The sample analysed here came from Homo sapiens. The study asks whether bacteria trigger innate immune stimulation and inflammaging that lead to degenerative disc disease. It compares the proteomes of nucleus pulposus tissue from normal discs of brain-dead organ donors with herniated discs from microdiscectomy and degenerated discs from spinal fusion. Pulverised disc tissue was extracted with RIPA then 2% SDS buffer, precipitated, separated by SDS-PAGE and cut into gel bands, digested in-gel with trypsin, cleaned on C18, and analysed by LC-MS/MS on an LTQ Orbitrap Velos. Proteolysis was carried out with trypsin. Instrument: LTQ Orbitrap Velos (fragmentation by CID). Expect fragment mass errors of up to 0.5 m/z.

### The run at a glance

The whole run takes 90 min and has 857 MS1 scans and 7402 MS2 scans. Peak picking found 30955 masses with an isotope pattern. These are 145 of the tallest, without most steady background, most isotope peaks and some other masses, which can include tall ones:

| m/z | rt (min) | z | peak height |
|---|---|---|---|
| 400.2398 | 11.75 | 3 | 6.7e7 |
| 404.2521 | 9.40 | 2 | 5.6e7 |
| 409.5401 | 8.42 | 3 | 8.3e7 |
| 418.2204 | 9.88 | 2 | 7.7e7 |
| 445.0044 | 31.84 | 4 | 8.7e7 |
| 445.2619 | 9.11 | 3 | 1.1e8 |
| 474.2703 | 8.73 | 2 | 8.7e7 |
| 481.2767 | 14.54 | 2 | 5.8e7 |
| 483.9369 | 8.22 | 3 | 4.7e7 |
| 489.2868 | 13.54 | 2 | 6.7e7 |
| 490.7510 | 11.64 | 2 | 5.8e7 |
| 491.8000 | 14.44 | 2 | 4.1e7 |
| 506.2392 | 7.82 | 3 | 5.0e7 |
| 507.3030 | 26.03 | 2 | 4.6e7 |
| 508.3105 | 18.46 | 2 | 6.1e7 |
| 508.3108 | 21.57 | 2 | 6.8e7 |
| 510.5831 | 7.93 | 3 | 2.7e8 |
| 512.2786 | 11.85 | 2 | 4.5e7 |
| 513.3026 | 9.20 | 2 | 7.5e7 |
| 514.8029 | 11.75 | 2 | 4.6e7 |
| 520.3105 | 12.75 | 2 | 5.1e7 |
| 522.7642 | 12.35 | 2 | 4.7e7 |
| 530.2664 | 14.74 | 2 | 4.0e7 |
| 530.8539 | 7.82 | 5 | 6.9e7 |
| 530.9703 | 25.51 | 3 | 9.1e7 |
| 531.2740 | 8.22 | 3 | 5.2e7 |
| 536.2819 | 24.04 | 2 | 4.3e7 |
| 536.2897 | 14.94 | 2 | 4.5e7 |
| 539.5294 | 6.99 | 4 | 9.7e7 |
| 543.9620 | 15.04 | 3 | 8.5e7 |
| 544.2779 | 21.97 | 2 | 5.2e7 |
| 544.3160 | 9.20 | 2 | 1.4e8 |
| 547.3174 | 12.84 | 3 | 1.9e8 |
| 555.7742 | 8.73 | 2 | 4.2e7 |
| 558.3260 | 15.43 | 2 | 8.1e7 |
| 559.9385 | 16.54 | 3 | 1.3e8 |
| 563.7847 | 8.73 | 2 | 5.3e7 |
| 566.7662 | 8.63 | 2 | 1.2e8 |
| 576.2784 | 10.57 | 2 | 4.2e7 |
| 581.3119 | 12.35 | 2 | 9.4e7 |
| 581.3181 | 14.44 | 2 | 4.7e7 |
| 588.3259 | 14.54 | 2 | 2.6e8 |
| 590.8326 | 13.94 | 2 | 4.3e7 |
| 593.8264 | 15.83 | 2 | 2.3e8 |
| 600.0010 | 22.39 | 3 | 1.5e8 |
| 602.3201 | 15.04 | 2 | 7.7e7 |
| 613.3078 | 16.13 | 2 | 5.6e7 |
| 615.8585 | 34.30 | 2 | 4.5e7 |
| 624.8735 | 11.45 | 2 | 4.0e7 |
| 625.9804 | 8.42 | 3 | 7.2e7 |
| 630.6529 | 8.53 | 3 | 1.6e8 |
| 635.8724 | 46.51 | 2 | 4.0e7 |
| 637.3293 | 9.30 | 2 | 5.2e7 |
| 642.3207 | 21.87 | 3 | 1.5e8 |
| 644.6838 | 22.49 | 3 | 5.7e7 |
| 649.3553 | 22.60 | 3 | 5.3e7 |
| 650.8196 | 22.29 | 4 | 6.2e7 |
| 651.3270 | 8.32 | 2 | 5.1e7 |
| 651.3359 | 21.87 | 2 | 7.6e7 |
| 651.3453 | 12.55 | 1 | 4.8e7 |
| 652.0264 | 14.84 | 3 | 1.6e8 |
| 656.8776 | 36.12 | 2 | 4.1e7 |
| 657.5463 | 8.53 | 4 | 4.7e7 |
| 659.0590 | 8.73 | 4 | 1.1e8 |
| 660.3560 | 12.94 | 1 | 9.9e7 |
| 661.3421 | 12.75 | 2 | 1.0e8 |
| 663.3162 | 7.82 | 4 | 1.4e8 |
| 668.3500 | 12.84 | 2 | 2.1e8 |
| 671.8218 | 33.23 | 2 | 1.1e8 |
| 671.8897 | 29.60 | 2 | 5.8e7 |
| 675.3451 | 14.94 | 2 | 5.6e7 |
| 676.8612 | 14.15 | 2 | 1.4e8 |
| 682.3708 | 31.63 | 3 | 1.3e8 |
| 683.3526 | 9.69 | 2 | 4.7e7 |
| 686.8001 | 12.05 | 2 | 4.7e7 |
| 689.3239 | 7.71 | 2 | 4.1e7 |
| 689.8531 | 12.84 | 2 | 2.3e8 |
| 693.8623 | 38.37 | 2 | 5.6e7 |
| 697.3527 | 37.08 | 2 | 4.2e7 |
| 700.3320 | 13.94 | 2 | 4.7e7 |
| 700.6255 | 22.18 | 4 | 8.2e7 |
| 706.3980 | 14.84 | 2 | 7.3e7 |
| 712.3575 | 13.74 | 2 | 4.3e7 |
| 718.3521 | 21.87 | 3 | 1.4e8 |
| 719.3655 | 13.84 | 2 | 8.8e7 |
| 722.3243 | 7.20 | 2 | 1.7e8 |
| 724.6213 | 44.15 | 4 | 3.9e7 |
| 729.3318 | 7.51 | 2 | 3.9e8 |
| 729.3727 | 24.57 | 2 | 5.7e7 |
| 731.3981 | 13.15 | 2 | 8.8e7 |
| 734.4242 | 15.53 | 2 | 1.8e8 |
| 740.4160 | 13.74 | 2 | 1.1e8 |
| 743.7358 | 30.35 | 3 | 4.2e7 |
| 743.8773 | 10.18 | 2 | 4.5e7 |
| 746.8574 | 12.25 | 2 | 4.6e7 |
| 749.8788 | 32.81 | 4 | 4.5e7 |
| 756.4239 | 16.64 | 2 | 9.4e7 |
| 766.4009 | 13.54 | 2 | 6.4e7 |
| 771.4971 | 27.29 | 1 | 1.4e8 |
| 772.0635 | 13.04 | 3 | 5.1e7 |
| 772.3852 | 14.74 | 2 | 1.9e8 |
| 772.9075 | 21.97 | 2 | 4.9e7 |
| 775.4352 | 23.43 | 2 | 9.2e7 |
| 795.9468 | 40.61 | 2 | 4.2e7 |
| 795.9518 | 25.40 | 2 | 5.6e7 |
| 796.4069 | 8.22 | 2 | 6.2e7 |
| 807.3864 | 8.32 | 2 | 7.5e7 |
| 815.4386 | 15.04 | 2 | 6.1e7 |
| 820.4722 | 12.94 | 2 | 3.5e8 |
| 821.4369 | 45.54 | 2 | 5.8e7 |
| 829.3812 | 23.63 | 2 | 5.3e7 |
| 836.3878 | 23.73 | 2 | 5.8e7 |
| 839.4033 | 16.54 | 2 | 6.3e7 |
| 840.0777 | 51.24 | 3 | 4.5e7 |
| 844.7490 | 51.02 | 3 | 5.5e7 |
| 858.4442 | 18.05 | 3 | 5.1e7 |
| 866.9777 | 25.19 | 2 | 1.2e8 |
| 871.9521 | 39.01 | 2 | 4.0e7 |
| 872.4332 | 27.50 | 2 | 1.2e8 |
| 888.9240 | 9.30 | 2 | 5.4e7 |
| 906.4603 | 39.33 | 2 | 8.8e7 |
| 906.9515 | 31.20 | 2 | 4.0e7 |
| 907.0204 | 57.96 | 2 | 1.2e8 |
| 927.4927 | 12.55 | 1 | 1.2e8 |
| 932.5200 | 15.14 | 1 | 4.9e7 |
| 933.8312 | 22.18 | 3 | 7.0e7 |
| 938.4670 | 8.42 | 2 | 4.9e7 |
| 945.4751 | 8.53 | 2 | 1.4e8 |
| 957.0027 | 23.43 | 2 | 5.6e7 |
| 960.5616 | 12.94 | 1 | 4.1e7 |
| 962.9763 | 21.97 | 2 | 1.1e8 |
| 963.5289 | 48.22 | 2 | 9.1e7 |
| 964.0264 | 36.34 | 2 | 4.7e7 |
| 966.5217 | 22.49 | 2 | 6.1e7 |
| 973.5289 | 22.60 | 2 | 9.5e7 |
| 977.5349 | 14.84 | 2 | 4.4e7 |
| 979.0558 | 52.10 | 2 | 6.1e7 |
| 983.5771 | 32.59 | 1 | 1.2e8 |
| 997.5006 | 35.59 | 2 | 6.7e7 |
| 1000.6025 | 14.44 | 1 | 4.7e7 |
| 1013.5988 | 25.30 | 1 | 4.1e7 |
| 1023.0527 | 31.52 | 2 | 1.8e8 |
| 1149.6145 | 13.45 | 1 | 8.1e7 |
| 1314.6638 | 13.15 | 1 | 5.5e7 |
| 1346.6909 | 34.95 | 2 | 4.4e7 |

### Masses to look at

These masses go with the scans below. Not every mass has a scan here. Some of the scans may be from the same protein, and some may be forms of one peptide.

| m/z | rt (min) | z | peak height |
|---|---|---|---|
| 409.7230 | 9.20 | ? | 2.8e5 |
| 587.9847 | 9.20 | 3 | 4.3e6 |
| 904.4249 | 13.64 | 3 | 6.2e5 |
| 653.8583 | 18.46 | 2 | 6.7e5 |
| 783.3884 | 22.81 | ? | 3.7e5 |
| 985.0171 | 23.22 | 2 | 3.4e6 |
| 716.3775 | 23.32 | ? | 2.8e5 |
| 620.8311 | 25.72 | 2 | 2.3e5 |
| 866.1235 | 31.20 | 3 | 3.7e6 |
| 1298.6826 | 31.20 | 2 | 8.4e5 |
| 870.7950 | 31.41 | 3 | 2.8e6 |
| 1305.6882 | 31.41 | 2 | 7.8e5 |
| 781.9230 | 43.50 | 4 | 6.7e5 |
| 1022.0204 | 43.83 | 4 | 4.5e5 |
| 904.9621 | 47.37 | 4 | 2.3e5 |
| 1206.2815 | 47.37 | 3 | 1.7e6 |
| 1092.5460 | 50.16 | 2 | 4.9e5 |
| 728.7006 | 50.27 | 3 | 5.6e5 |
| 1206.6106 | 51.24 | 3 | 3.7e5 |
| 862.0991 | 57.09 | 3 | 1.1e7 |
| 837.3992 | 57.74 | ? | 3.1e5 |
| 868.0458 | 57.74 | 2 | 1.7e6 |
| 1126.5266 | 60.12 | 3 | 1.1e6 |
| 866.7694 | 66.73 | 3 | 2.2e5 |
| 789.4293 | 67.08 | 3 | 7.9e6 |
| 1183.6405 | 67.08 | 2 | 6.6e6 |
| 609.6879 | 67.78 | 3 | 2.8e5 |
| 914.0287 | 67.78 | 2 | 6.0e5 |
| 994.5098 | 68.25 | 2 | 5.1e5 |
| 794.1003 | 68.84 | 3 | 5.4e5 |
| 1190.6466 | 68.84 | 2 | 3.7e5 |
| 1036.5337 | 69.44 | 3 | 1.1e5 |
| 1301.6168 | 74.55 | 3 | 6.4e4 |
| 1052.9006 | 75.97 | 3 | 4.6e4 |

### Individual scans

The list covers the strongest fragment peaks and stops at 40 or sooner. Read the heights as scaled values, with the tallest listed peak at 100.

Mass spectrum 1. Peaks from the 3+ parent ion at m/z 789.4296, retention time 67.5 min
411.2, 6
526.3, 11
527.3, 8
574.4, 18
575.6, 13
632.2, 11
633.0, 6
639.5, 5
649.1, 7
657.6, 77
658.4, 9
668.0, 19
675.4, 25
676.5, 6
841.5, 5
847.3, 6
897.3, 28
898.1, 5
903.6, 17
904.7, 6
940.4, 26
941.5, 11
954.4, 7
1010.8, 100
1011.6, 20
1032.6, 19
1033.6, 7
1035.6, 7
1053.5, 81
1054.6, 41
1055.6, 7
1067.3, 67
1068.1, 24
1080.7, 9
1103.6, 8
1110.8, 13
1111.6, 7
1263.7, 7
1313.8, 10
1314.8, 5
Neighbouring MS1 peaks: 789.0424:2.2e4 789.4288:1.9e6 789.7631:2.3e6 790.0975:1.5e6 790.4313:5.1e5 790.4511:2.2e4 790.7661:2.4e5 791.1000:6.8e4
Sequence: VPTADLEDVLPLAEDITNILSK [90%]
Marked peaks: 574.4 [y5], 632.2 [b12^2], 657.6 [y12^2], 668.0 [b13^2], 675.4 [y6], 676.5 [y6 isotope], 841.5 [b8], 897.3 [b17^2], 903.6 [y8], 904.7 [y8 isotope], 940.4 [b9], 941.5 [b9 isotope], 1010.8 [b19^2], 1032.6 [y9], 1033.6 [y9 isotope], 1053.5 [b10], 1054.6 [b10 isotope], 1067.3 [b20^2], 1103.6 [y10], 1110.8 [b21^2], 1263.7 [b12], 1313.8 [y12], 1314.8 [y12 isotope]

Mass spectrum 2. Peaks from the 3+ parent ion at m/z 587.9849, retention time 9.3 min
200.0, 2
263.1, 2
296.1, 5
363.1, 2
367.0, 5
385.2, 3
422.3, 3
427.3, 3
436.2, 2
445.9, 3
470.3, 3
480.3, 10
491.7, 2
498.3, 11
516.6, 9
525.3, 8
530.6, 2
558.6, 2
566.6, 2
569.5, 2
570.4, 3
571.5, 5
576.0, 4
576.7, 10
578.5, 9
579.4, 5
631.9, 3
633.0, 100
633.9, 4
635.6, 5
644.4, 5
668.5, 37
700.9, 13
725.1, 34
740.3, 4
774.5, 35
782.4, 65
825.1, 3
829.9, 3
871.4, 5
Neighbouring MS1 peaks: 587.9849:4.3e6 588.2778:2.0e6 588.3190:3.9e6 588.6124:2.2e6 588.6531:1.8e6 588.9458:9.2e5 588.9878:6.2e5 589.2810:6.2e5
Sequence: unknown

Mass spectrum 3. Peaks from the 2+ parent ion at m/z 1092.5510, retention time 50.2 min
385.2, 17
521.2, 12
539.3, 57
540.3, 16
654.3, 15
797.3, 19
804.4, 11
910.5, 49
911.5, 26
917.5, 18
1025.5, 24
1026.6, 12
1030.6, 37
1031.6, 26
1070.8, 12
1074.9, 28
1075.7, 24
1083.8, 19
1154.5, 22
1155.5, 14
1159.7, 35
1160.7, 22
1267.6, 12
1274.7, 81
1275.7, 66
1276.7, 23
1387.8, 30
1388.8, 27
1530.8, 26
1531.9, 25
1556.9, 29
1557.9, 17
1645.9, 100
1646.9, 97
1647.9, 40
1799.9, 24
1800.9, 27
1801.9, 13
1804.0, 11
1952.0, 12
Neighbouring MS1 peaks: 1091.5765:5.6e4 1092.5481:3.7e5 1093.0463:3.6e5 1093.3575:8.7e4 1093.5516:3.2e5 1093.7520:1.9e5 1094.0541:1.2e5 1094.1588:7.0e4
Sequence: RLDFTGNLIEDIE[+14.0157]DGTFSK [90%]
Marked peaks: 385.2 [b3], 521.2 [y5-H2O], 539.3 [y5], 540.3 [y5 isotope], 654.3 [y6], 797.3 [y7], 804.4 [b7], 910.5 [y8], 911.5 [y8 isotope], 917.5 [b8], 1025.5 [y9], 1026.6 [y9 isotope], 1030.6 [b9], 1031.6 [b9 isotope], 1083.8 [p-H2O^2], 1154.5 [y10], 1155.5 [y10 isotope], 1159.7 [b10], 1160.7 [b10 isotope], 1267.6 [y11], 1274.7 [b11], 1275.7 [b11 isotope], 1387.8 [b12], 1388.8 [b12 isotope], 1530.8 [b13], 1531.9 [b13 isotope], 1645.9 [b14], 1646.9 [b14 isotope], 1799.9 [y16], 1800.9 [y16 isotope], 1804.0 [b16]

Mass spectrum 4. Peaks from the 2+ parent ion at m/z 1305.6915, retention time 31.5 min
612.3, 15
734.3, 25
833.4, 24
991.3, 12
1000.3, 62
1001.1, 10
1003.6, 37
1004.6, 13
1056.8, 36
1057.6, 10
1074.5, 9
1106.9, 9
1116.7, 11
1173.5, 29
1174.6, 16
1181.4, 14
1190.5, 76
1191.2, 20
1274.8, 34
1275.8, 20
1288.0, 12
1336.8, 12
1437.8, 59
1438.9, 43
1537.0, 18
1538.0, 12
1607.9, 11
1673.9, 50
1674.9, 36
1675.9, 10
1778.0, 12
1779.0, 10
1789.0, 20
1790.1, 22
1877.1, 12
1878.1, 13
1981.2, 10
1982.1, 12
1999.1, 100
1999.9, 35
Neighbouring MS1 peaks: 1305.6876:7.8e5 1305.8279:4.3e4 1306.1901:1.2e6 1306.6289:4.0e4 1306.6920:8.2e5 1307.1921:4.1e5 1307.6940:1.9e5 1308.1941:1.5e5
Sequence: GC[+71.0371]PAVLPIDHVYGTLGIVGATTTQR [70%]
Marked peaks: 612.3 [b6], 734.3 [y7], 833.4 [y8], 991.3 [y19-H2O^2], 1000.3 [y19^2], 1003.6 [y10], 1004.6 [y10 isotope], 1056.8 [y20^2], 1074.5 [b10], 1116.7 [y11], 1173.5 [b11], 1174.6 [b11 isotope], 1190.5 [y23^2], 1274.8 [y13], 1275.8 [y13 isotope], 1336.8 [b12], 1437.8 [y14], 1438.9 [y14 isotope], 1537.0 [y15], 1538.0 [y15 isotope], 1607.9 [b15], 1673.9 [y16], 1674.9 [y16 isotope], 1778.0 [b17], 1779.0 [b17 isotope], 1789.0 [y17], 1790.1 [y17 isotope], 1877.1 [b18], 1878.1 [b18 isotope], 1981.2 [y19-H2O], 1982.1 [y19-H2O isotope], 1999.1 [y19]

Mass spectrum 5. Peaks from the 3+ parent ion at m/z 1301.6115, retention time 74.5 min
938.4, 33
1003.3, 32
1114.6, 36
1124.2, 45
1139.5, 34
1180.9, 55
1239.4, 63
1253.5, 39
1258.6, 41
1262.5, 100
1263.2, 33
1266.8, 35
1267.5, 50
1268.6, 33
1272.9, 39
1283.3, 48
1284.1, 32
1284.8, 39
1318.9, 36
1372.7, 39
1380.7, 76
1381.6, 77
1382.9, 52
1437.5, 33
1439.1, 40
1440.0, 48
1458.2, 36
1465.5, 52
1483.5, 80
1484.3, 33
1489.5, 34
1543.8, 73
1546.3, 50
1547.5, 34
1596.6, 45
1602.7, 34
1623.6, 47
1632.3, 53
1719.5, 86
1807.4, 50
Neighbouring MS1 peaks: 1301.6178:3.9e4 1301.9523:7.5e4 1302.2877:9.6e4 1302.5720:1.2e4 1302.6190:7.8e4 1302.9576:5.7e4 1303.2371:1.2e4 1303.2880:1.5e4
Sequence: no peptide assigned

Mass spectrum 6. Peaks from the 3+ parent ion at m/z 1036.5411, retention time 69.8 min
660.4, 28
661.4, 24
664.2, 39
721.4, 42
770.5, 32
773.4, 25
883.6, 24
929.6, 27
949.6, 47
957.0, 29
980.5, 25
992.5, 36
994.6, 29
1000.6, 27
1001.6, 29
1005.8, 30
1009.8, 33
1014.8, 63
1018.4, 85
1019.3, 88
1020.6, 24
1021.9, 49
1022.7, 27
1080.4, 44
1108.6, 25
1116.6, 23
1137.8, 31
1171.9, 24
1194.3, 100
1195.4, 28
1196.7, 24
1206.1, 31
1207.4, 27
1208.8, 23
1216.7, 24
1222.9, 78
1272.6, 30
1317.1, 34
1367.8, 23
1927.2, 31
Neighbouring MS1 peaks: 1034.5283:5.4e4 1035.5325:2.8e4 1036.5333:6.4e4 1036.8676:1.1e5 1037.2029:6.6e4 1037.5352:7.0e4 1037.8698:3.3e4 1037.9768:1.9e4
Sequence: LPFLDIAPLDIGGADQEFFVDIGPVC[+71.0371]FK [35%]
Marked peaks: 664.2 [y5], 721.4 [y6], 770.5 [b7], 883.6 [b17^2], 949.6 [y8], 957.0 [b18^2], 980.5 [b9], 1021.9 [b19-H2O^2], 1080.4 [b20^2], 1137.8 [b21^2], 1194.3 [b22^2], 1208.8 [b11], 1222.9 [b23^2]

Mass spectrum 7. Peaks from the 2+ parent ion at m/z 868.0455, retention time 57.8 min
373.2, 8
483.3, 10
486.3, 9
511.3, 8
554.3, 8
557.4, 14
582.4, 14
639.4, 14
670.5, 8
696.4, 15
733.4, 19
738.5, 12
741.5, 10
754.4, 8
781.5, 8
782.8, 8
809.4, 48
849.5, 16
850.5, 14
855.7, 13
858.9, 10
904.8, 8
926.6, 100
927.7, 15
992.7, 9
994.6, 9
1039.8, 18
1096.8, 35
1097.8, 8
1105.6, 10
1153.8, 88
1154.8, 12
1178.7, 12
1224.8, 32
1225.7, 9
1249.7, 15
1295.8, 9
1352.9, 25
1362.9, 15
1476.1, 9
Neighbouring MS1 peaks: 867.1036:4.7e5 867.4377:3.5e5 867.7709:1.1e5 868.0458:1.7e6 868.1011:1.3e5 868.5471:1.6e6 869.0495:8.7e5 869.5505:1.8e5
Sequence: none found

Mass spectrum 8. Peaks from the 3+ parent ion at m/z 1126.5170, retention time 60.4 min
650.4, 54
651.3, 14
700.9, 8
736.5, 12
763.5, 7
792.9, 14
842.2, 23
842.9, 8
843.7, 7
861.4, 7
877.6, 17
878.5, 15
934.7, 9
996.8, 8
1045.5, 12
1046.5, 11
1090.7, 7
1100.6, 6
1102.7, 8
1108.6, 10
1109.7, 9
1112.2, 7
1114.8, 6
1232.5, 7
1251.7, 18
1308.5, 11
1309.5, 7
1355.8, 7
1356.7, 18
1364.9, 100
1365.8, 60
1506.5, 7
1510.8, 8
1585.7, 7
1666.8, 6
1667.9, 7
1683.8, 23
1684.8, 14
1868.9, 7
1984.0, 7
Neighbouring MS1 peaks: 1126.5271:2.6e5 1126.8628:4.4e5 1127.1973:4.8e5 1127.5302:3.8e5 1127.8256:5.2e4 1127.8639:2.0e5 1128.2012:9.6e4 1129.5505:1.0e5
Sequence: unassigned

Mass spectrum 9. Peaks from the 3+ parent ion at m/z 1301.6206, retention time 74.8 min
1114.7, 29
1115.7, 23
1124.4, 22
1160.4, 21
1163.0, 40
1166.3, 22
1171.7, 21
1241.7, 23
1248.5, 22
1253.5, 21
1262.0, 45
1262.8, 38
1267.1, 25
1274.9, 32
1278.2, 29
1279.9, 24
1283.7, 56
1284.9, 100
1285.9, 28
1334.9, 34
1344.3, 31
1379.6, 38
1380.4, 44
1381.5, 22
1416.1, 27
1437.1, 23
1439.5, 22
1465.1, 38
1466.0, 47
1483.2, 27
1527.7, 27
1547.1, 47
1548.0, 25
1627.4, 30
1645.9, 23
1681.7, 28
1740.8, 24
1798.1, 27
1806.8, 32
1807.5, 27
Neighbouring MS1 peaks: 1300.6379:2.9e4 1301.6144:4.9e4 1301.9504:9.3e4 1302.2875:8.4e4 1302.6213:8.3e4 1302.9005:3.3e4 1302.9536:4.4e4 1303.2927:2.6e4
Sequence: EDPTVSALLTSEKDWQGFLELYLQNSPEAC[+71.0371]DYGL [30%]
Marked peaks: 1114.7 [b11], 1115.7 [b11 isotope], 1124.4 [b20^2], 1171.7 [b21-H2O^2], 1262.0 [b22^2], 1380.4 [y12], 1381.5 [y12 isotope], 1439.5 [b25^2], 1483.2 [b26^2], 1681.7 [y29^2]

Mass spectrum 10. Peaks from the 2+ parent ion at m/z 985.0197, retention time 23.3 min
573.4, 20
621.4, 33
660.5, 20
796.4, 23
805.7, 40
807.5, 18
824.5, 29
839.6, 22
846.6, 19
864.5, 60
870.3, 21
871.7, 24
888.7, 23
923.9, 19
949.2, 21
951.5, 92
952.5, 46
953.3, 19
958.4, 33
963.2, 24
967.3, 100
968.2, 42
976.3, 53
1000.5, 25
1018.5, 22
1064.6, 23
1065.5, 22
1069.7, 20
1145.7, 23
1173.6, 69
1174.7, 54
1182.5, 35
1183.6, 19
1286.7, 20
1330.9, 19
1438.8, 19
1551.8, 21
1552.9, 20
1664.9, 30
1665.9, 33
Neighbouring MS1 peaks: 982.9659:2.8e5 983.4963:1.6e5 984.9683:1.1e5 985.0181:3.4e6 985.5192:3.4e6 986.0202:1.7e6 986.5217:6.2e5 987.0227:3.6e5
Sequence: GRDQGPNVC[+71.0371]ALQQILGTK [40%]
Marked peaks: 573.4 [y10^2], 796.4 [a8], 807.5 [b8-NH3], 824.5 [b8], 976.3 [p-H2O^2], 1069.7 [b10], 1145.7 [y10], 1182.5 [b11], 1183.6 [b11 isotope], 1438.8 [b13], 1551.8 [b14], 1552.9 [b14 isotope], 1664.9 [b15], 1665.9 [b15 isotope]

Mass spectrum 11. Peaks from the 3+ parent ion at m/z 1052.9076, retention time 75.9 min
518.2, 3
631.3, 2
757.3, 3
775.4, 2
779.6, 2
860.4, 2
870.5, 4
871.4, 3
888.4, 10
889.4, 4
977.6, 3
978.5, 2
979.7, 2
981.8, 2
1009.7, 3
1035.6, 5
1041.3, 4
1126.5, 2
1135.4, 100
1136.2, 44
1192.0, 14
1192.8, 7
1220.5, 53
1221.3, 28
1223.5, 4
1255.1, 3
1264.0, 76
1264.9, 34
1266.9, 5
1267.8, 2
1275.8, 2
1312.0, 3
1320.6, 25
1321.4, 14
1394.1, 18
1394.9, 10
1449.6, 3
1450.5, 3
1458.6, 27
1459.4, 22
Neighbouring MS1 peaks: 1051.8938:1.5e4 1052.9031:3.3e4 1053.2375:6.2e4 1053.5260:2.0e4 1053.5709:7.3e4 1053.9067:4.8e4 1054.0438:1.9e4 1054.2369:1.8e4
Sequence: IQEFLSGLPEDTVLLLLNAIHFQGFWR [90%]
Marked peaks: 518.2 [b4], 631.3 [b5], 775.4 [b7], 870.5 [b8-H2O], 888.4 [b8], 889.4 [b8 isotope], 977.6 [y7], 978.5 [y7 isotope], 1135.4 [y19^2], 1192.0 [y20^2], 1220.5 [y21^2], 1264.0 [y22^2], 1275.8 [y10], 1320.6 [y23^2], 1394.1 [y24^2], 1458.6 [y25^2]

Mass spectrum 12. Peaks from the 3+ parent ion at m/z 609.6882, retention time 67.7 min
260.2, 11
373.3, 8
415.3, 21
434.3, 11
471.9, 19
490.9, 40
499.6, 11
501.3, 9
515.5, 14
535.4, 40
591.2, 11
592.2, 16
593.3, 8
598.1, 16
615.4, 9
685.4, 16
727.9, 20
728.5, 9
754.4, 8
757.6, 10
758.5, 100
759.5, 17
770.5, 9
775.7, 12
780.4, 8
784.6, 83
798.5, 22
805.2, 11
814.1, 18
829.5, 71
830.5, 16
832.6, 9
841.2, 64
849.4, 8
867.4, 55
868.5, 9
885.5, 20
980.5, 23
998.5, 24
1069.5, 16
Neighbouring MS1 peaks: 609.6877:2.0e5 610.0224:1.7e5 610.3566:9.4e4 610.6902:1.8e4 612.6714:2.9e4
Sequence: LSLLEELSLAE[+14.0157]NQLLK [90%]
Marked peaks: 260.2 [y2], 373.3 [y3], 415.3 [y7^2], 434.3 [b8-H2O^2], 471.9 [y8^2], 490.9 [b9-H2O^2], 501.3 [y4], 515.5 [y9^2], 535.4 [b10^2], 598.1 [b11-H2O^2], 615.4 [y5], 685.4 [b6], 727.9 [b13^2], 757.6 [y13^2], 758.5 [y6], 759.5 [y6 isotope], 770.5 [a7], 780.4 [b7-H2O], 784.6 [b14^2], 798.5 [b7], 814.1 [y14^2], 829.5 [y7], 830.5 [y7 isotope], 841.2 [b15^2], 885.5 [b8], 998.5 [b9], 1069.5 [b10]

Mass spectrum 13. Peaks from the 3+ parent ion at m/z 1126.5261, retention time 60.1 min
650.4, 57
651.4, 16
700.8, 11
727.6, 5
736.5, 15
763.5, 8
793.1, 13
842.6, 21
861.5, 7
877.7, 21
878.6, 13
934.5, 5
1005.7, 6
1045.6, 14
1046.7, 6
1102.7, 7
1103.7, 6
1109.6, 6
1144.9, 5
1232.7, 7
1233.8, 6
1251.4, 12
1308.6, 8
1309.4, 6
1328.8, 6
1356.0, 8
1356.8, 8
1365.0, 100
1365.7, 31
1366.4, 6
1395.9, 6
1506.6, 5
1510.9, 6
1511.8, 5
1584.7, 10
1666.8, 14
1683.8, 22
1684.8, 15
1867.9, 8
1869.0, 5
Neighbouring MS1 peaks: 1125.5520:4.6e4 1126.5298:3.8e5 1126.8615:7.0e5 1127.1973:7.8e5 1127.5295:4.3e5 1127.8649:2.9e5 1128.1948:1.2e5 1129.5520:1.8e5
Sequence: unidentified

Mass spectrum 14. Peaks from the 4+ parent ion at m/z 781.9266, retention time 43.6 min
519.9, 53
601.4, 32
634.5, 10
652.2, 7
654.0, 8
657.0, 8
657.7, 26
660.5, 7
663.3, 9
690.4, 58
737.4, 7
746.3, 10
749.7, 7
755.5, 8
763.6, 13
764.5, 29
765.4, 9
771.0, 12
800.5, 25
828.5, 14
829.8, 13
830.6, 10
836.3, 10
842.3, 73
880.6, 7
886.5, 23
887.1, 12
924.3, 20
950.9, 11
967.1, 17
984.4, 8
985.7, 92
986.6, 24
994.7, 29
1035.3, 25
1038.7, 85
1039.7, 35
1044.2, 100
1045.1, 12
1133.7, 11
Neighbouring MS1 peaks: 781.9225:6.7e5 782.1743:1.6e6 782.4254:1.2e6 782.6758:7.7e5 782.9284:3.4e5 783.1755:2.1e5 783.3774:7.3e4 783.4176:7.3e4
Sequence: KLN[+0.9840]NLTFLYLDHNALESVPLNLPESLR [35%]; alternatively KLNN[+0.9840]LTFLYLDHNALESVPLNLPESLR [35%]; alternatively KLNNLTFLYLDHN[+0.9840]ALESVPLNLPESLR [15%]
Positional isomers that this scan does not fully resolve.
Marked peaks, assuming the first: 519.9 [y9^2], 601.4 [y5], 634.5 [b16^3], 737.4 [b12^2], 828.5 [y7], 842.3 [b22^3], 950.9 [b16^2], 984.4 [b26^3], 985.7 [b17-H2O^2], 994.7 [b17^2], 1035.3 [b18-H2O^2], 1038.7 [y9], 1039.7 [y9 isotope], 1044.2 [b18^2]

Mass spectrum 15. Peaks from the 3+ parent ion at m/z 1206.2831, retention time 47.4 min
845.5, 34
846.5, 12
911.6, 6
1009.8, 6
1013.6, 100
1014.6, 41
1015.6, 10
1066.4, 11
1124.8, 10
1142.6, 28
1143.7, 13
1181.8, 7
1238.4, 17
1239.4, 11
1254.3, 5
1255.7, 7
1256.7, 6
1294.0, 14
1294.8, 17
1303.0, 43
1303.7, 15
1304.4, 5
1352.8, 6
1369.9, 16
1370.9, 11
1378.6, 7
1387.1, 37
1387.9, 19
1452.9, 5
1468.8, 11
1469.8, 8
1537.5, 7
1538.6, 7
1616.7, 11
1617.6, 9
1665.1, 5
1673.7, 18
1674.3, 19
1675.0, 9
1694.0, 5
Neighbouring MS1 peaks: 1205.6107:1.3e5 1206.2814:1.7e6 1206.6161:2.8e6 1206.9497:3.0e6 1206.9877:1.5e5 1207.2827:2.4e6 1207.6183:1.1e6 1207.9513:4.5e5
Sequence: AYANDKFTPSEQVEGVVVTLVNLEPAPGFSANPR [90%]
Marked peaks: 845.5 [y8], 846.5 [y8 isotope], 911.6 [b8], 1013.6 [y10], 1014.6 [y10 isotope], 1124.8 [b21^2], 1142.6 [y11], 1143.7 [y11 isotope], 1181.8 [b22^2], 1238.4 [b23^2], 1255.7 [y12], 1256.7 [y12 isotope], 1294.0 [b24-H2O^2], 1303.0 [b24^2], 1369.9 [y13], 1370.9 [y13 isotope], 1387.1 [b26^2], 1468.8 [y14], 1469.8 [y14 isotope], 1537.5 [b29^2], 1616.7 [b31^2], 1673.7 [b32^2]

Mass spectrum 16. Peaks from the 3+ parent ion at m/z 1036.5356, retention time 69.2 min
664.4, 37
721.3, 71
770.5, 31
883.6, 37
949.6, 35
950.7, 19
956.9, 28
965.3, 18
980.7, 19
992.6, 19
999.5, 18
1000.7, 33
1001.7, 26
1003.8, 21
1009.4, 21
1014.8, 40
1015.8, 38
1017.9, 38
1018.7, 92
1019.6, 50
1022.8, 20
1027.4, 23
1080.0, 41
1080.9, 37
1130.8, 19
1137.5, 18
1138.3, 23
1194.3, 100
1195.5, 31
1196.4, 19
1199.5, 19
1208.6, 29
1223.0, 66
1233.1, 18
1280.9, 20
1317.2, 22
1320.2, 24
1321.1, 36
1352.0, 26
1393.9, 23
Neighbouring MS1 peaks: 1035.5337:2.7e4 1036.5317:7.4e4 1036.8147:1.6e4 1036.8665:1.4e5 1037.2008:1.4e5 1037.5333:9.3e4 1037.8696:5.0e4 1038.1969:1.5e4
Sequence: LPFLDIAPLDIGGADQEFFVDIGPVC[+71.0371]FK [35%]
Marked peaks: 664.4 [y5], 721.3 [y6], 770.5 [b7], 883.6 [b17^2], 949.6 [y8], 956.9 [b18^2], 980.7 [b9], 1080.0 [b20^2], 1137.5 [b21^2], 1194.3 [b22^2], 1208.6 [b11], 1223.0 [b23^2], 1321.1 [b25^2], 1393.9 [b14]

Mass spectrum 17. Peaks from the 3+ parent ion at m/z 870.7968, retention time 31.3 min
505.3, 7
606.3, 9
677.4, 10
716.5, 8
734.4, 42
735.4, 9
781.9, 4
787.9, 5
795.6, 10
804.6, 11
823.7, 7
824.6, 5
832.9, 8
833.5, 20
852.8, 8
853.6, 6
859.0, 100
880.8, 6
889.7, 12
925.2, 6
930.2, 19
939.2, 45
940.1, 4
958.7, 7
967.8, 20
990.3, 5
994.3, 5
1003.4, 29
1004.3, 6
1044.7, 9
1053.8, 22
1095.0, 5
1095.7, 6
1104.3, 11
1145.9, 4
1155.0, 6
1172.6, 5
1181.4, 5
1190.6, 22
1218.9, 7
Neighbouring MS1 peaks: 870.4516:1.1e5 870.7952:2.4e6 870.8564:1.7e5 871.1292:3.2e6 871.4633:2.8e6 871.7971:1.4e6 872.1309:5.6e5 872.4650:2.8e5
Sequence: GC[+71.0371]PAVLPIDHVYGTLGIVGATTTQR [35%]
Marked peaks: 505.3 [y4], 606.3 [y5], 677.4 [y6], 734.4 [y7], 735.4 [y7 isotope], 795.6 [b15-H2O^2], 804.6 [b15^2], 832.9 [b16^2], 833.5 [y8], 889.7 [b17^2], 930.2 [b18-H2O^2], 939.2 [b18^2], 967.8 [b19^2], 1003.4 [b20^2 or y10], 1044.7 [b21-H2O^2], 1053.8 [b21^2], 1104.3 [b22^2], 1190.6 [y23^2], 1218.9 [b24^2]

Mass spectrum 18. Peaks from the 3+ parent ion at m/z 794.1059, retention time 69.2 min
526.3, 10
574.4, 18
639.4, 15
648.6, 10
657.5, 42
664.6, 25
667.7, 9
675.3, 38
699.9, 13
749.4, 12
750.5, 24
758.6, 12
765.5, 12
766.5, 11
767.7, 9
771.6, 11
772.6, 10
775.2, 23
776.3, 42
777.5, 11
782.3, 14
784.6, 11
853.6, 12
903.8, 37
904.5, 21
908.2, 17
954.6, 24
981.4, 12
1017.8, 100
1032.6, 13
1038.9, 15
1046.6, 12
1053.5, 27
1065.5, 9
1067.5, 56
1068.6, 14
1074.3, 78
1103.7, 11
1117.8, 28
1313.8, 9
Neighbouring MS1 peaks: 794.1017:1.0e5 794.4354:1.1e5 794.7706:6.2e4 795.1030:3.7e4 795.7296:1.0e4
Sequence: unidentified

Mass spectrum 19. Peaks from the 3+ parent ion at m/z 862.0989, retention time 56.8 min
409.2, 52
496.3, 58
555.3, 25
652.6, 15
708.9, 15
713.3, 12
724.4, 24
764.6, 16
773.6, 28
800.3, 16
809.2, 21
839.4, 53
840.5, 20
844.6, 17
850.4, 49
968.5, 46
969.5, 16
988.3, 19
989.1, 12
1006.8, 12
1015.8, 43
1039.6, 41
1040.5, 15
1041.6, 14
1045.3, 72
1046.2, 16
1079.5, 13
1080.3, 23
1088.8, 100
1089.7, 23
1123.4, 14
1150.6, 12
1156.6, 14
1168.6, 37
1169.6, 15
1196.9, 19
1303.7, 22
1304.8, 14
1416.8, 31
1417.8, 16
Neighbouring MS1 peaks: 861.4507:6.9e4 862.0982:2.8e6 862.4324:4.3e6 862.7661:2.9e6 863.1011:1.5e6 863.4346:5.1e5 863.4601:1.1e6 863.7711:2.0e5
Sequence: VLTQIGTSIQDFIEAEDDLSSFR [99%]
Marked peaks: 409.2 [y3], 496.3 [y4], 555.3 [b5], 652.6 [b12^2], 708.9 [b13^2], 713.3 [b7], 724.4 [y6], 764.6 [b14-H2O^2], 773.6 [b14^2], 809.2 [b15^2], 839.4 [y7], 840.5 [y7 isotope], 968.5 [y8], 969.5 [y8 isotope], 988.3 [b18^2], 1015.8 [y18^2], 1039.6 [y9], 1040.5 [y9 isotope], 1045.3 [b19^2], 1079.5 [b20-H2O^2], 1088.8 [b20^2], 1150.6 [y10-H2O], 1156.6 [b11], 1168.6 [y10], 1169.6 [y10 isotope], 1196.9 [b22-H2O^2], 1303.7 [b12], 1304.8 [b12 isotope], 1416.8 [b13], 1417.8 [b13 isotope]

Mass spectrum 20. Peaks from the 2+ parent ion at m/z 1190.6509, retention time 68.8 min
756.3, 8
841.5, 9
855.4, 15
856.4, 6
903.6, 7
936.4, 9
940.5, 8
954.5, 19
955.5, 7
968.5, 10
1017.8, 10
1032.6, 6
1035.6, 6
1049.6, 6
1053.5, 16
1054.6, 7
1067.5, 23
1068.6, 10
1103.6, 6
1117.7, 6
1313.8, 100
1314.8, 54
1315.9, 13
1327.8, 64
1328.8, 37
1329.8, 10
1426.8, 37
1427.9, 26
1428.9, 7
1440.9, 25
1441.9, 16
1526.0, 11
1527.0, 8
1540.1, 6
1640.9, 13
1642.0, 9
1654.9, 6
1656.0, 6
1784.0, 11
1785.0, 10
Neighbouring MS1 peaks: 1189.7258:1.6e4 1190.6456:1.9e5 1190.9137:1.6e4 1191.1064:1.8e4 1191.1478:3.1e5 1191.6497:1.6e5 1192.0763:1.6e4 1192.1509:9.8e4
Sequence: VPTADLE[+14.0157]DVLPLAEDITNILSK [30%]
Marked peaks: 855.4 [b8], 856.4 [b8 isotope], 903.6 [y8], 936.4 [b9-H2O], 954.5 [b9], 955.5 [b9 isotope], 1032.6 [y9], 1049.6 [b10-H2O], 1067.5 [b10], 1068.6 [b10 isotope], 1103.6 [y10], 1313.8 [y12], 1314.8 [y12 isotope], 1426.8 [y13], 1427.9 [y13 isotope], 1526.0 [y14], 1527.0 [y14 isotope], 1640.9 [y15], 1642.0 [y15 isotope], 1784.0 [y16], 1785.0 [y16 isotope]

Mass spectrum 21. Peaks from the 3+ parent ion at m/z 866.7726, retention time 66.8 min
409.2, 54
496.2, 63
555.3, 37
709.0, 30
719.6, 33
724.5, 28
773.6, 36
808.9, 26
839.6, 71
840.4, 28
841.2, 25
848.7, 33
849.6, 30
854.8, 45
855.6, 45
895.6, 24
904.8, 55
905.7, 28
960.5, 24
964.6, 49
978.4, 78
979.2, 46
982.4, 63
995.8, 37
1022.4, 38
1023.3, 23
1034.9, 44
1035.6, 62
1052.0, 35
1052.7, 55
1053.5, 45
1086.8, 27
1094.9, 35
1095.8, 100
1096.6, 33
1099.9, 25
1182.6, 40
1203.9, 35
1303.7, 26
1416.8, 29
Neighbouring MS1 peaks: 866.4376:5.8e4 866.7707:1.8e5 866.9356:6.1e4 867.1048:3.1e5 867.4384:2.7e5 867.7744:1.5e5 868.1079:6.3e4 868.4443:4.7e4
Sequence: VLTQIGTSIQDFIEAE[+14.0157]DDLSSFR [35%]
Marked peaks: 409.2 [y3], 496.2 [y4], 555.3 [b5], 709.0 [b13^2], 724.5 [y6], 773.6 [b14^2], 808.9 [b15^2], 839.6 [y7], 840.4 [y7 isotope], 895.6 [b9-H2O], 982.4 [y8], 995.8 [b18^2], 1022.4 [y18^2], 1052.0 [b19^2], 1086.8 [b20-H2O^2], 1095.8 [b20^2], 1182.6 [y10], 1303.7 [b12], 1416.8 [b13]

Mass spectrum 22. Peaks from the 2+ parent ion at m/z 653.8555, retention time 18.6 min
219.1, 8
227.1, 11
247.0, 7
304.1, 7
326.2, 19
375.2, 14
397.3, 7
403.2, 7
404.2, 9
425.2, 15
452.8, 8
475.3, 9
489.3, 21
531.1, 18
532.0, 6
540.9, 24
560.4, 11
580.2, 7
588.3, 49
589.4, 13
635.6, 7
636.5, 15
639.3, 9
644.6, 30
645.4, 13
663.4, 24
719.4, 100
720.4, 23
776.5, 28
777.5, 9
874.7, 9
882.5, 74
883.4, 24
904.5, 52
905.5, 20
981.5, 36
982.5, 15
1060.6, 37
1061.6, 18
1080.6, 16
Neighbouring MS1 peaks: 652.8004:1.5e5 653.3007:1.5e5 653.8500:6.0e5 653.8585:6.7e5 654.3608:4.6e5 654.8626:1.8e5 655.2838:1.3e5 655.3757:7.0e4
Sequence: FVGVQLC[+71.0371]NSLR [75%]
Marked peaks: 219.1 [a2], 247.0 [b2], 304.1 [b3], 375.2 [y3], 403.2 [b4], 452.8 [y7^2], 489.3 [y4], 531.1 [y9^2], 580.2 [y10^2], 644.6 [p-H2O^2], 663.4 [y5], 776.5 [y6], 777.5 [y6 isotope], 904.5 [y7], 905.5 [y7 isotope], 1060.6 [y9], 1061.6 [y9 isotope]

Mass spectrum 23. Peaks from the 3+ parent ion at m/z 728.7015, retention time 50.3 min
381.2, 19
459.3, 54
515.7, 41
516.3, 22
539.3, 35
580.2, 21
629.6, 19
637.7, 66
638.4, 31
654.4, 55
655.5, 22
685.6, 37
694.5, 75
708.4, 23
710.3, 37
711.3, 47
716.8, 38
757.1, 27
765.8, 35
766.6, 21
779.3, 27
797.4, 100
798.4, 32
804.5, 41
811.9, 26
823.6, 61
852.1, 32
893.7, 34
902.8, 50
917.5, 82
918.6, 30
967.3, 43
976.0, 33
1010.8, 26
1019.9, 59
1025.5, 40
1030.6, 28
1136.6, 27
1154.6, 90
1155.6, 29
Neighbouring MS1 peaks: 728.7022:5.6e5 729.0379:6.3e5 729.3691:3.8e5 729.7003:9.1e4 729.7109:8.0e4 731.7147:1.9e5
Same neutral mass as scan 3, in a different charge state and at about the same time. Recurring here: that scan's b7, b8, b9, y5, y6, y7, y9 and y10.
Sequence: RLDFTGNLIEDIE[+14.0157]DGTFSK [90%]
Marked peaks: 381.2 [y3], 459.3 [b8^2], 515.7 [b9^2], 539.3 [y5], 580.2 [b10^2], 637.7 [b11^2], 654.4 [y6], 655.5 [y6 isotope], 694.5 [b12^2], 757.1 [b13-H2O^2], 765.8 [b13^2], 779.3 [y7-H2O], 797.4 [y7], 798.4 [y7 isotope], 804.5 [b7], 823.6 [b14^2], 852.1 [b15^2], 902.8 [b16^2], 917.5 [b8], 918.6 [b8 isotope], 976.0 [b17^2], 1010.8 [b18-H2O^2 or b18-NH3^2], 1019.9 [b18^2], 1025.5 [y9], 1030.6 [b9], 1154.6 [y10], 1155.6 [y10 isotope]

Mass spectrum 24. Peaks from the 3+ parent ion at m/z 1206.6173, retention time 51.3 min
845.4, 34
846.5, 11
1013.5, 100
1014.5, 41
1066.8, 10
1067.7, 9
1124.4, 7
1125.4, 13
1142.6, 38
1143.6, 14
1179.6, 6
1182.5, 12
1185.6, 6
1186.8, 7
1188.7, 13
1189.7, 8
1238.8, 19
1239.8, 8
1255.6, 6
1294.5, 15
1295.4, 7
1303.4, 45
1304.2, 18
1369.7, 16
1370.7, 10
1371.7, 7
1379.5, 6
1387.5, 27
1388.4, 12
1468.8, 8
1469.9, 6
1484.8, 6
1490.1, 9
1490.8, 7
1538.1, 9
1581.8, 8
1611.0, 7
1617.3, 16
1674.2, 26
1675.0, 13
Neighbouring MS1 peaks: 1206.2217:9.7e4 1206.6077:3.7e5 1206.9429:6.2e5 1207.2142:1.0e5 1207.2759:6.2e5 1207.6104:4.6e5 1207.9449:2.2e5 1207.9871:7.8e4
Sequence: AYAN[+0.9840]DKFTPSEQVEGVVVTLVNLEPAPGFSANPR [40%]; alternatively AYANDKFTPSEQ[+0.9840]VEGVVVTLVNLEPAPGFSANPR [20%]; alternatively AYANDKFTPSEQVEGVVVTLVNLEPAPGFSANPR picked at isotope +1 [10%]
Marked peaks, assuming the first: 845.4 [y8], 846.5 [y8 isotope], 1013.5 [y10], 1014.5 [y10 isotope], 1066.8 [b20-H2O^2 or y30^3], 1125.4 [b21^2], 1142.6 [y11], 1143.6 [y11 isotope], 1182.5 [b22^2], 1238.8 [b23^2], 1255.6 [y12], 1303.4 [b24^2], 1369.7 [y13], 1370.7 [y13 isotope], 1387.5 [b26^2], 1468.8 [y14], 1469.9 [y14 isotope], 1538.1 [b29^2], 1617.3 [b31^2], 1674.2 [b32^2]

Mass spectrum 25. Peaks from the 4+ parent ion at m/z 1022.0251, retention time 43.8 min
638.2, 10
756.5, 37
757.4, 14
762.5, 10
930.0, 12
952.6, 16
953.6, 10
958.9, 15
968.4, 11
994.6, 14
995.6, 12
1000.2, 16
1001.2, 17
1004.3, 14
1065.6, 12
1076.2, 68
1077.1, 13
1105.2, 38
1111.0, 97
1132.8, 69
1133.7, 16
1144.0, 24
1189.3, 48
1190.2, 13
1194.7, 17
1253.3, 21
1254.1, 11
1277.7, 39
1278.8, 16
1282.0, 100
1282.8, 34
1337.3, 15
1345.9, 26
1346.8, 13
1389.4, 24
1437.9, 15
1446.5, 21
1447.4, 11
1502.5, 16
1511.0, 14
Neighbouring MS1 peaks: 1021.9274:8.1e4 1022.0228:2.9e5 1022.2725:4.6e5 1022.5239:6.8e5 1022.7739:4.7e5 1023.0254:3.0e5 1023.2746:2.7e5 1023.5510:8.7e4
Sequence: KNPFGLVPVLENSQGQLIYESAITC[+57.0215]EYLDE[+14.0157]AYPGKK [10%]; alternatively KNPFGLVPVLENSQGQLIYESAITC[+57.0215]E[+14.0157]YLDEAYPGKK [10%]; alternatively KNPFGLVPVLENSQGQLIYESAITC[+57.0215]EYLD[+14.0157]EAYPGKK [5%]
Positional isomers that this scan does not fully resolve.
Marked peaks, assuming the first: 756.5 [b7], 757.4 [b7 isotope], 762.5 [b14^2], 930.0 [y16^2], 952.6 [b9], 953.6 [b9 isotope], 968.4 [b18^2], 994.6 [y17^2], 1065.6 [b10], 1076.2 [y18^2], 1105.2 [b20-H2O^2], 1111.0 [y29^3], 1132.8 [y19^2], 1144.0 [y30^3], 1189.3 [y20^2], 1194.7 [b11], 1253.3 [y21^2], 1282.0 [y22^2 or y34^3], 1345.9 [y23^2], 1389.4 [y24^2], 1446.5 [y25^2], 1511.0 [y26^2]

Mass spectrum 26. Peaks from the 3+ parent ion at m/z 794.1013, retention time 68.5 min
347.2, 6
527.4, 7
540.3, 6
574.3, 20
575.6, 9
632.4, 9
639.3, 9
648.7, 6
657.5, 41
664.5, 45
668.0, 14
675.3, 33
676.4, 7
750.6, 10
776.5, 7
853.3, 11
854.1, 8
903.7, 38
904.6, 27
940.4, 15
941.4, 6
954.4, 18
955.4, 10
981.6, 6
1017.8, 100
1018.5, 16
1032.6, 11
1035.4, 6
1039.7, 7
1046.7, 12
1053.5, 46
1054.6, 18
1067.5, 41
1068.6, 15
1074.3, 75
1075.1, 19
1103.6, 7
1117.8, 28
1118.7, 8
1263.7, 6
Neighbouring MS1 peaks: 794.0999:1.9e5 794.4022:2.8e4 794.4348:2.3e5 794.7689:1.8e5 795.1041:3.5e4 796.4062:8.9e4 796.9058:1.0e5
Sequence: unassigned

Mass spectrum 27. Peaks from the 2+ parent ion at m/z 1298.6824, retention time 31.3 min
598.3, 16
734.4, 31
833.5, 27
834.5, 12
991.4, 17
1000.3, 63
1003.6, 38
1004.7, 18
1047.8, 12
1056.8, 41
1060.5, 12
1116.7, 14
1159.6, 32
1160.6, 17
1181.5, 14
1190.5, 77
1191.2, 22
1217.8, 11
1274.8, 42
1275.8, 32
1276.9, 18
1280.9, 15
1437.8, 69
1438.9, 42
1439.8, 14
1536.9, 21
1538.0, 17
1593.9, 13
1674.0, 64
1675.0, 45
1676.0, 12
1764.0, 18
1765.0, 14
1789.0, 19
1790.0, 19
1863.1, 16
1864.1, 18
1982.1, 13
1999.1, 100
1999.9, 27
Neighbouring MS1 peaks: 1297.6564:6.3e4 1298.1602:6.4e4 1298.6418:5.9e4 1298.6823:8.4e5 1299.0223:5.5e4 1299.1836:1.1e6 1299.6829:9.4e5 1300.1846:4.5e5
Sequence: GC[+57.0215]PAVLPIDHVYGTLGIVGATTTQR [99%]
Marked peaks: 598.3 [b6], 734.4 [y7], 833.5 [y8], 834.5 [y8 isotope], 1000.3 [y19^2], 1003.6 [y10], 1004.7 [y10 isotope], 1047.8 [y20-H2O^2], 1056.8 [y20^2], 1060.5 [b10], 1116.7 [y11], 1159.6 [b11], 1160.6 [b11 isotope], 1190.5 [y23^2], 1217.8 [y12], 1274.8 [y13], 1275.8 [y13 isotope], 1437.8 [y14], 1438.9 [y14 isotope], 1536.9 [y15], 1538.0 [y15 isotope], 1593.9 [b15], 1674.0 [y16], 1675.0 [y16 isotope], 1764.0 [b17], 1765.0 [b17 isotope], 1789.0 [y17], 1790.0 [y17 isotope], 1863.1 [b18], 1864.1 [b18 isotope], 1982.1 [y19-NH3], 1999.1 [y19]

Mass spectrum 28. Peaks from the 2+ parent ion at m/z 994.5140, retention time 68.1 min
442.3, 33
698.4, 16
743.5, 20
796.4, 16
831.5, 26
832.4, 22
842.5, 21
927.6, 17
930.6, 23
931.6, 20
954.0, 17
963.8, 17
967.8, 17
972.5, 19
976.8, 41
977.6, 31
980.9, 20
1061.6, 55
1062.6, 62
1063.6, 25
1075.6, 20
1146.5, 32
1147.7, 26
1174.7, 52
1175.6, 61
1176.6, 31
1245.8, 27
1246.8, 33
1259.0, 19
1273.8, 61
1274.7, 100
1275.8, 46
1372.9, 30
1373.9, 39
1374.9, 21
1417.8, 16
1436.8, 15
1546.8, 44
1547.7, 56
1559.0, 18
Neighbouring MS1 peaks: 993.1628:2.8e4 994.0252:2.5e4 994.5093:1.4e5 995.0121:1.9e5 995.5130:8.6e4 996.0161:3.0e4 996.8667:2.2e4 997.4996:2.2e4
Sequence: NLDSN[+0.9840]AVVIMVNYIFFK [80%]; alternatively N[+0.9840]LDSNAVVIMVNYIFFK [10%]
Positional isomers that this scan does not fully resolve.
Marked peaks, assuming the first: 698.4 [b7-NH3], 796.4 [b8-H2O], 831.5 [y6], 927.6 [b9], 930.6 [y7], 1061.6 [y8], 1174.7 [y9], 1273.8 [y10], 1372.9 [y11], 1417.8 [b13-NH3], 1547.7 [b14], 1559.0 [y13]

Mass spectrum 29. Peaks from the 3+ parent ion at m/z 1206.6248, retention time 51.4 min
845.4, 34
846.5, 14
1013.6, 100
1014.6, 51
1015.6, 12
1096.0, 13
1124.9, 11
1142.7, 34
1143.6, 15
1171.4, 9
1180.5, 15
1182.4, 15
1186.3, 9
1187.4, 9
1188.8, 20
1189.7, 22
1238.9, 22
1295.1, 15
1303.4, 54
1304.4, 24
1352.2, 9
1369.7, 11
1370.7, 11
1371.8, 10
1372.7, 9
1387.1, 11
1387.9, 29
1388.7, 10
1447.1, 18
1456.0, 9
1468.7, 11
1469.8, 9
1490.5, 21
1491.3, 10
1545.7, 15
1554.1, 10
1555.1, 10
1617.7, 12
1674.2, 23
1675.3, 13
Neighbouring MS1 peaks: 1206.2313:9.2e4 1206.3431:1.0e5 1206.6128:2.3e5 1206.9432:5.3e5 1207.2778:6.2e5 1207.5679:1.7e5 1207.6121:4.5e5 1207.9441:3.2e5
Sequence: AYAN[+0.9840]DKFTPSEQVEGVVVTLVNLEPAPGFSANPR [20%]; alternatively AYANDKFTPSEQVEGVVVTLVN[+0.9840]LEPAPGFSANPR [10%]; alternatively AYANDKFTPSEQ[+0.9840]VEGVVVTLVNLEPAPGFSANPR [10%]; alternatively AYANDKFTPSEQVEGVVVTLVNLEPAPGFSANPR picked at isotope +1 [10%]
Marked peaks, assuming the first: 845.4 [y8], 846.5 [y8 isotope], 1013.6 [y10], 1014.6 [y10 isotope], 1142.7 [y11], 1143.6 [y11 isotope], 1182.4 [b22^2], 1238.9 [b23^2], 1303.4 [b24^2], 1369.7 [y13], 1370.7 [y13 isotope], 1468.7 [y14], 1469.8 [y14 isotope], 1674.2 [b32^2]

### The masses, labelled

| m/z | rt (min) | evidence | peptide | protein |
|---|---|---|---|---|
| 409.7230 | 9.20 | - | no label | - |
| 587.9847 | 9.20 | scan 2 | no label | - |
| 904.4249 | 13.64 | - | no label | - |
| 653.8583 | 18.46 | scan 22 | FVGVQLC[+71.0371]NSLR (uncertain) | ABI3BP, if the peptide is right |
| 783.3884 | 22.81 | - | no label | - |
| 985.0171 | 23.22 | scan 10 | GRDQGPNVC[+71.0371]ALQQILGTK (only a guess) | POSTN, if the peptide is right |
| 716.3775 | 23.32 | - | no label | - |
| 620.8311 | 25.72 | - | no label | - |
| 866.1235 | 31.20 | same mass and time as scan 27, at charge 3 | GC[+57.0215]PAVLPIDHVYGTLGIVGATTTQR | POSTN |
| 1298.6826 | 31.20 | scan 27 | GC[+57.0215]PAVLPIDHVYGTLGIVGATTTQR | POSTN |
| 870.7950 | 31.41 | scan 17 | GC[+71.0371]PAVLPIDHVYGTLGIVGATTTQR (only a guess) | POSTN, if the peptide is right |
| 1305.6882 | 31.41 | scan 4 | GC[+71.0371]PAVLPIDHVYGTLGIVGATTTQR (uncertain) | POSTN, if the peptide is right |
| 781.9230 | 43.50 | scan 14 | KLN[+0.9840]NLTFLYLDHNALESVPLNLPESLR (only a guess) | OGN, if the peptide is right |
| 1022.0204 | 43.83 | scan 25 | KNPFGLVPVLENSQGQLIYESAITC[+57.0215]EYLDE[+14.0157]AYPGKK (only a guess) | GSTO1, if the peptide is right |
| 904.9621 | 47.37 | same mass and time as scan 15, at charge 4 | AYANDKFTPSEQVEGVVVTLVNLEPAPGFSANPR | CILP2 |
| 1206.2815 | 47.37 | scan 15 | AYANDKFTPSEQVEGVVVTLVNLEPAPGFSANPR | CILP2 |
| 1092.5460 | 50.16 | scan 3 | RLDFTGNLIEDIE[+14.0157]DGTFSK | OGN |
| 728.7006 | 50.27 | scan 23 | RLDFTGNLIEDIE[+14.0157]DGTFSK | OGN |
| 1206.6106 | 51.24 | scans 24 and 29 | AYAN[+0.9840]DKFTPSEQVEGVVVTLVNLEPAPGFSANPR (only a guess) | CILP2, if the peptide is right |
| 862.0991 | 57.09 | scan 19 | VLTQIGTSIQDFIEAEDDLSSFR | POSTN |
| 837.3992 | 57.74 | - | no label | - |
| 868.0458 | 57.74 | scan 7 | no label | - |
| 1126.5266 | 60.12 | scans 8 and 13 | no label | - |
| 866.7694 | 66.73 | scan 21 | VLTQIGTSIQDFIEAE[+14.0157]DDLSSFR (only a guess) | POSTN, if the peptide is right |
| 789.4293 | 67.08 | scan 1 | VPTADLEDVLPLAEDITNILSK | GC |
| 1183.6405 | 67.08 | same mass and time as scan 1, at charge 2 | VPTADLEDVLPLAEDITNILSK | GC |
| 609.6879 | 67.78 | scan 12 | LSLLEELSLAE[+14.0157]NQLLK | OGN |
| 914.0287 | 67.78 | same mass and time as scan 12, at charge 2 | LSLLEELSLAE[+14.0157]NQLLK | OGN |
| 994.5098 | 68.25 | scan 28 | NLDSN[+0.9840]AVVIMVNYIFFK (site uncertain) | SERPINA5 |
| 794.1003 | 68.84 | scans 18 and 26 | no label | - |
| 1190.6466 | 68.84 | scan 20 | VPTADLE[+14.0157]DVLPLAEDITNILSK (only a guess) | GC, if the peptide is right |
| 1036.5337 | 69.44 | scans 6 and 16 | LPFLDIAPLDIGGADQEFFVDIGPVC[+71.0371]FK (only a guess) | COL1A2, if the peptide is right |
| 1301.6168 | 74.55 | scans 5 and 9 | EDPTVSALLTSEKDWQGFLELYLQNSPEAC[+71.0371]DYGL (only a guess) | GSTO1, if the peptide is right |
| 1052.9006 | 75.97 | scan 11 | IQEFLSGLPEDTVLLLLNAIHFQGFWR | SERPINF2 |

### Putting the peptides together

- Scans 3, 12 and 23: 2 peptides of Mimecan (OGN, P20774). These scans cover residues 147-181 of its 298 residues. Scan 14 may belong here too.
- Scans 19 and 27: 2 peptides of Periostin (POSTN, Q15063). These scans cover residues 91-115 and 229-251 of its 836 residues. Scans 4, 10, 17 and 21 may belong here too.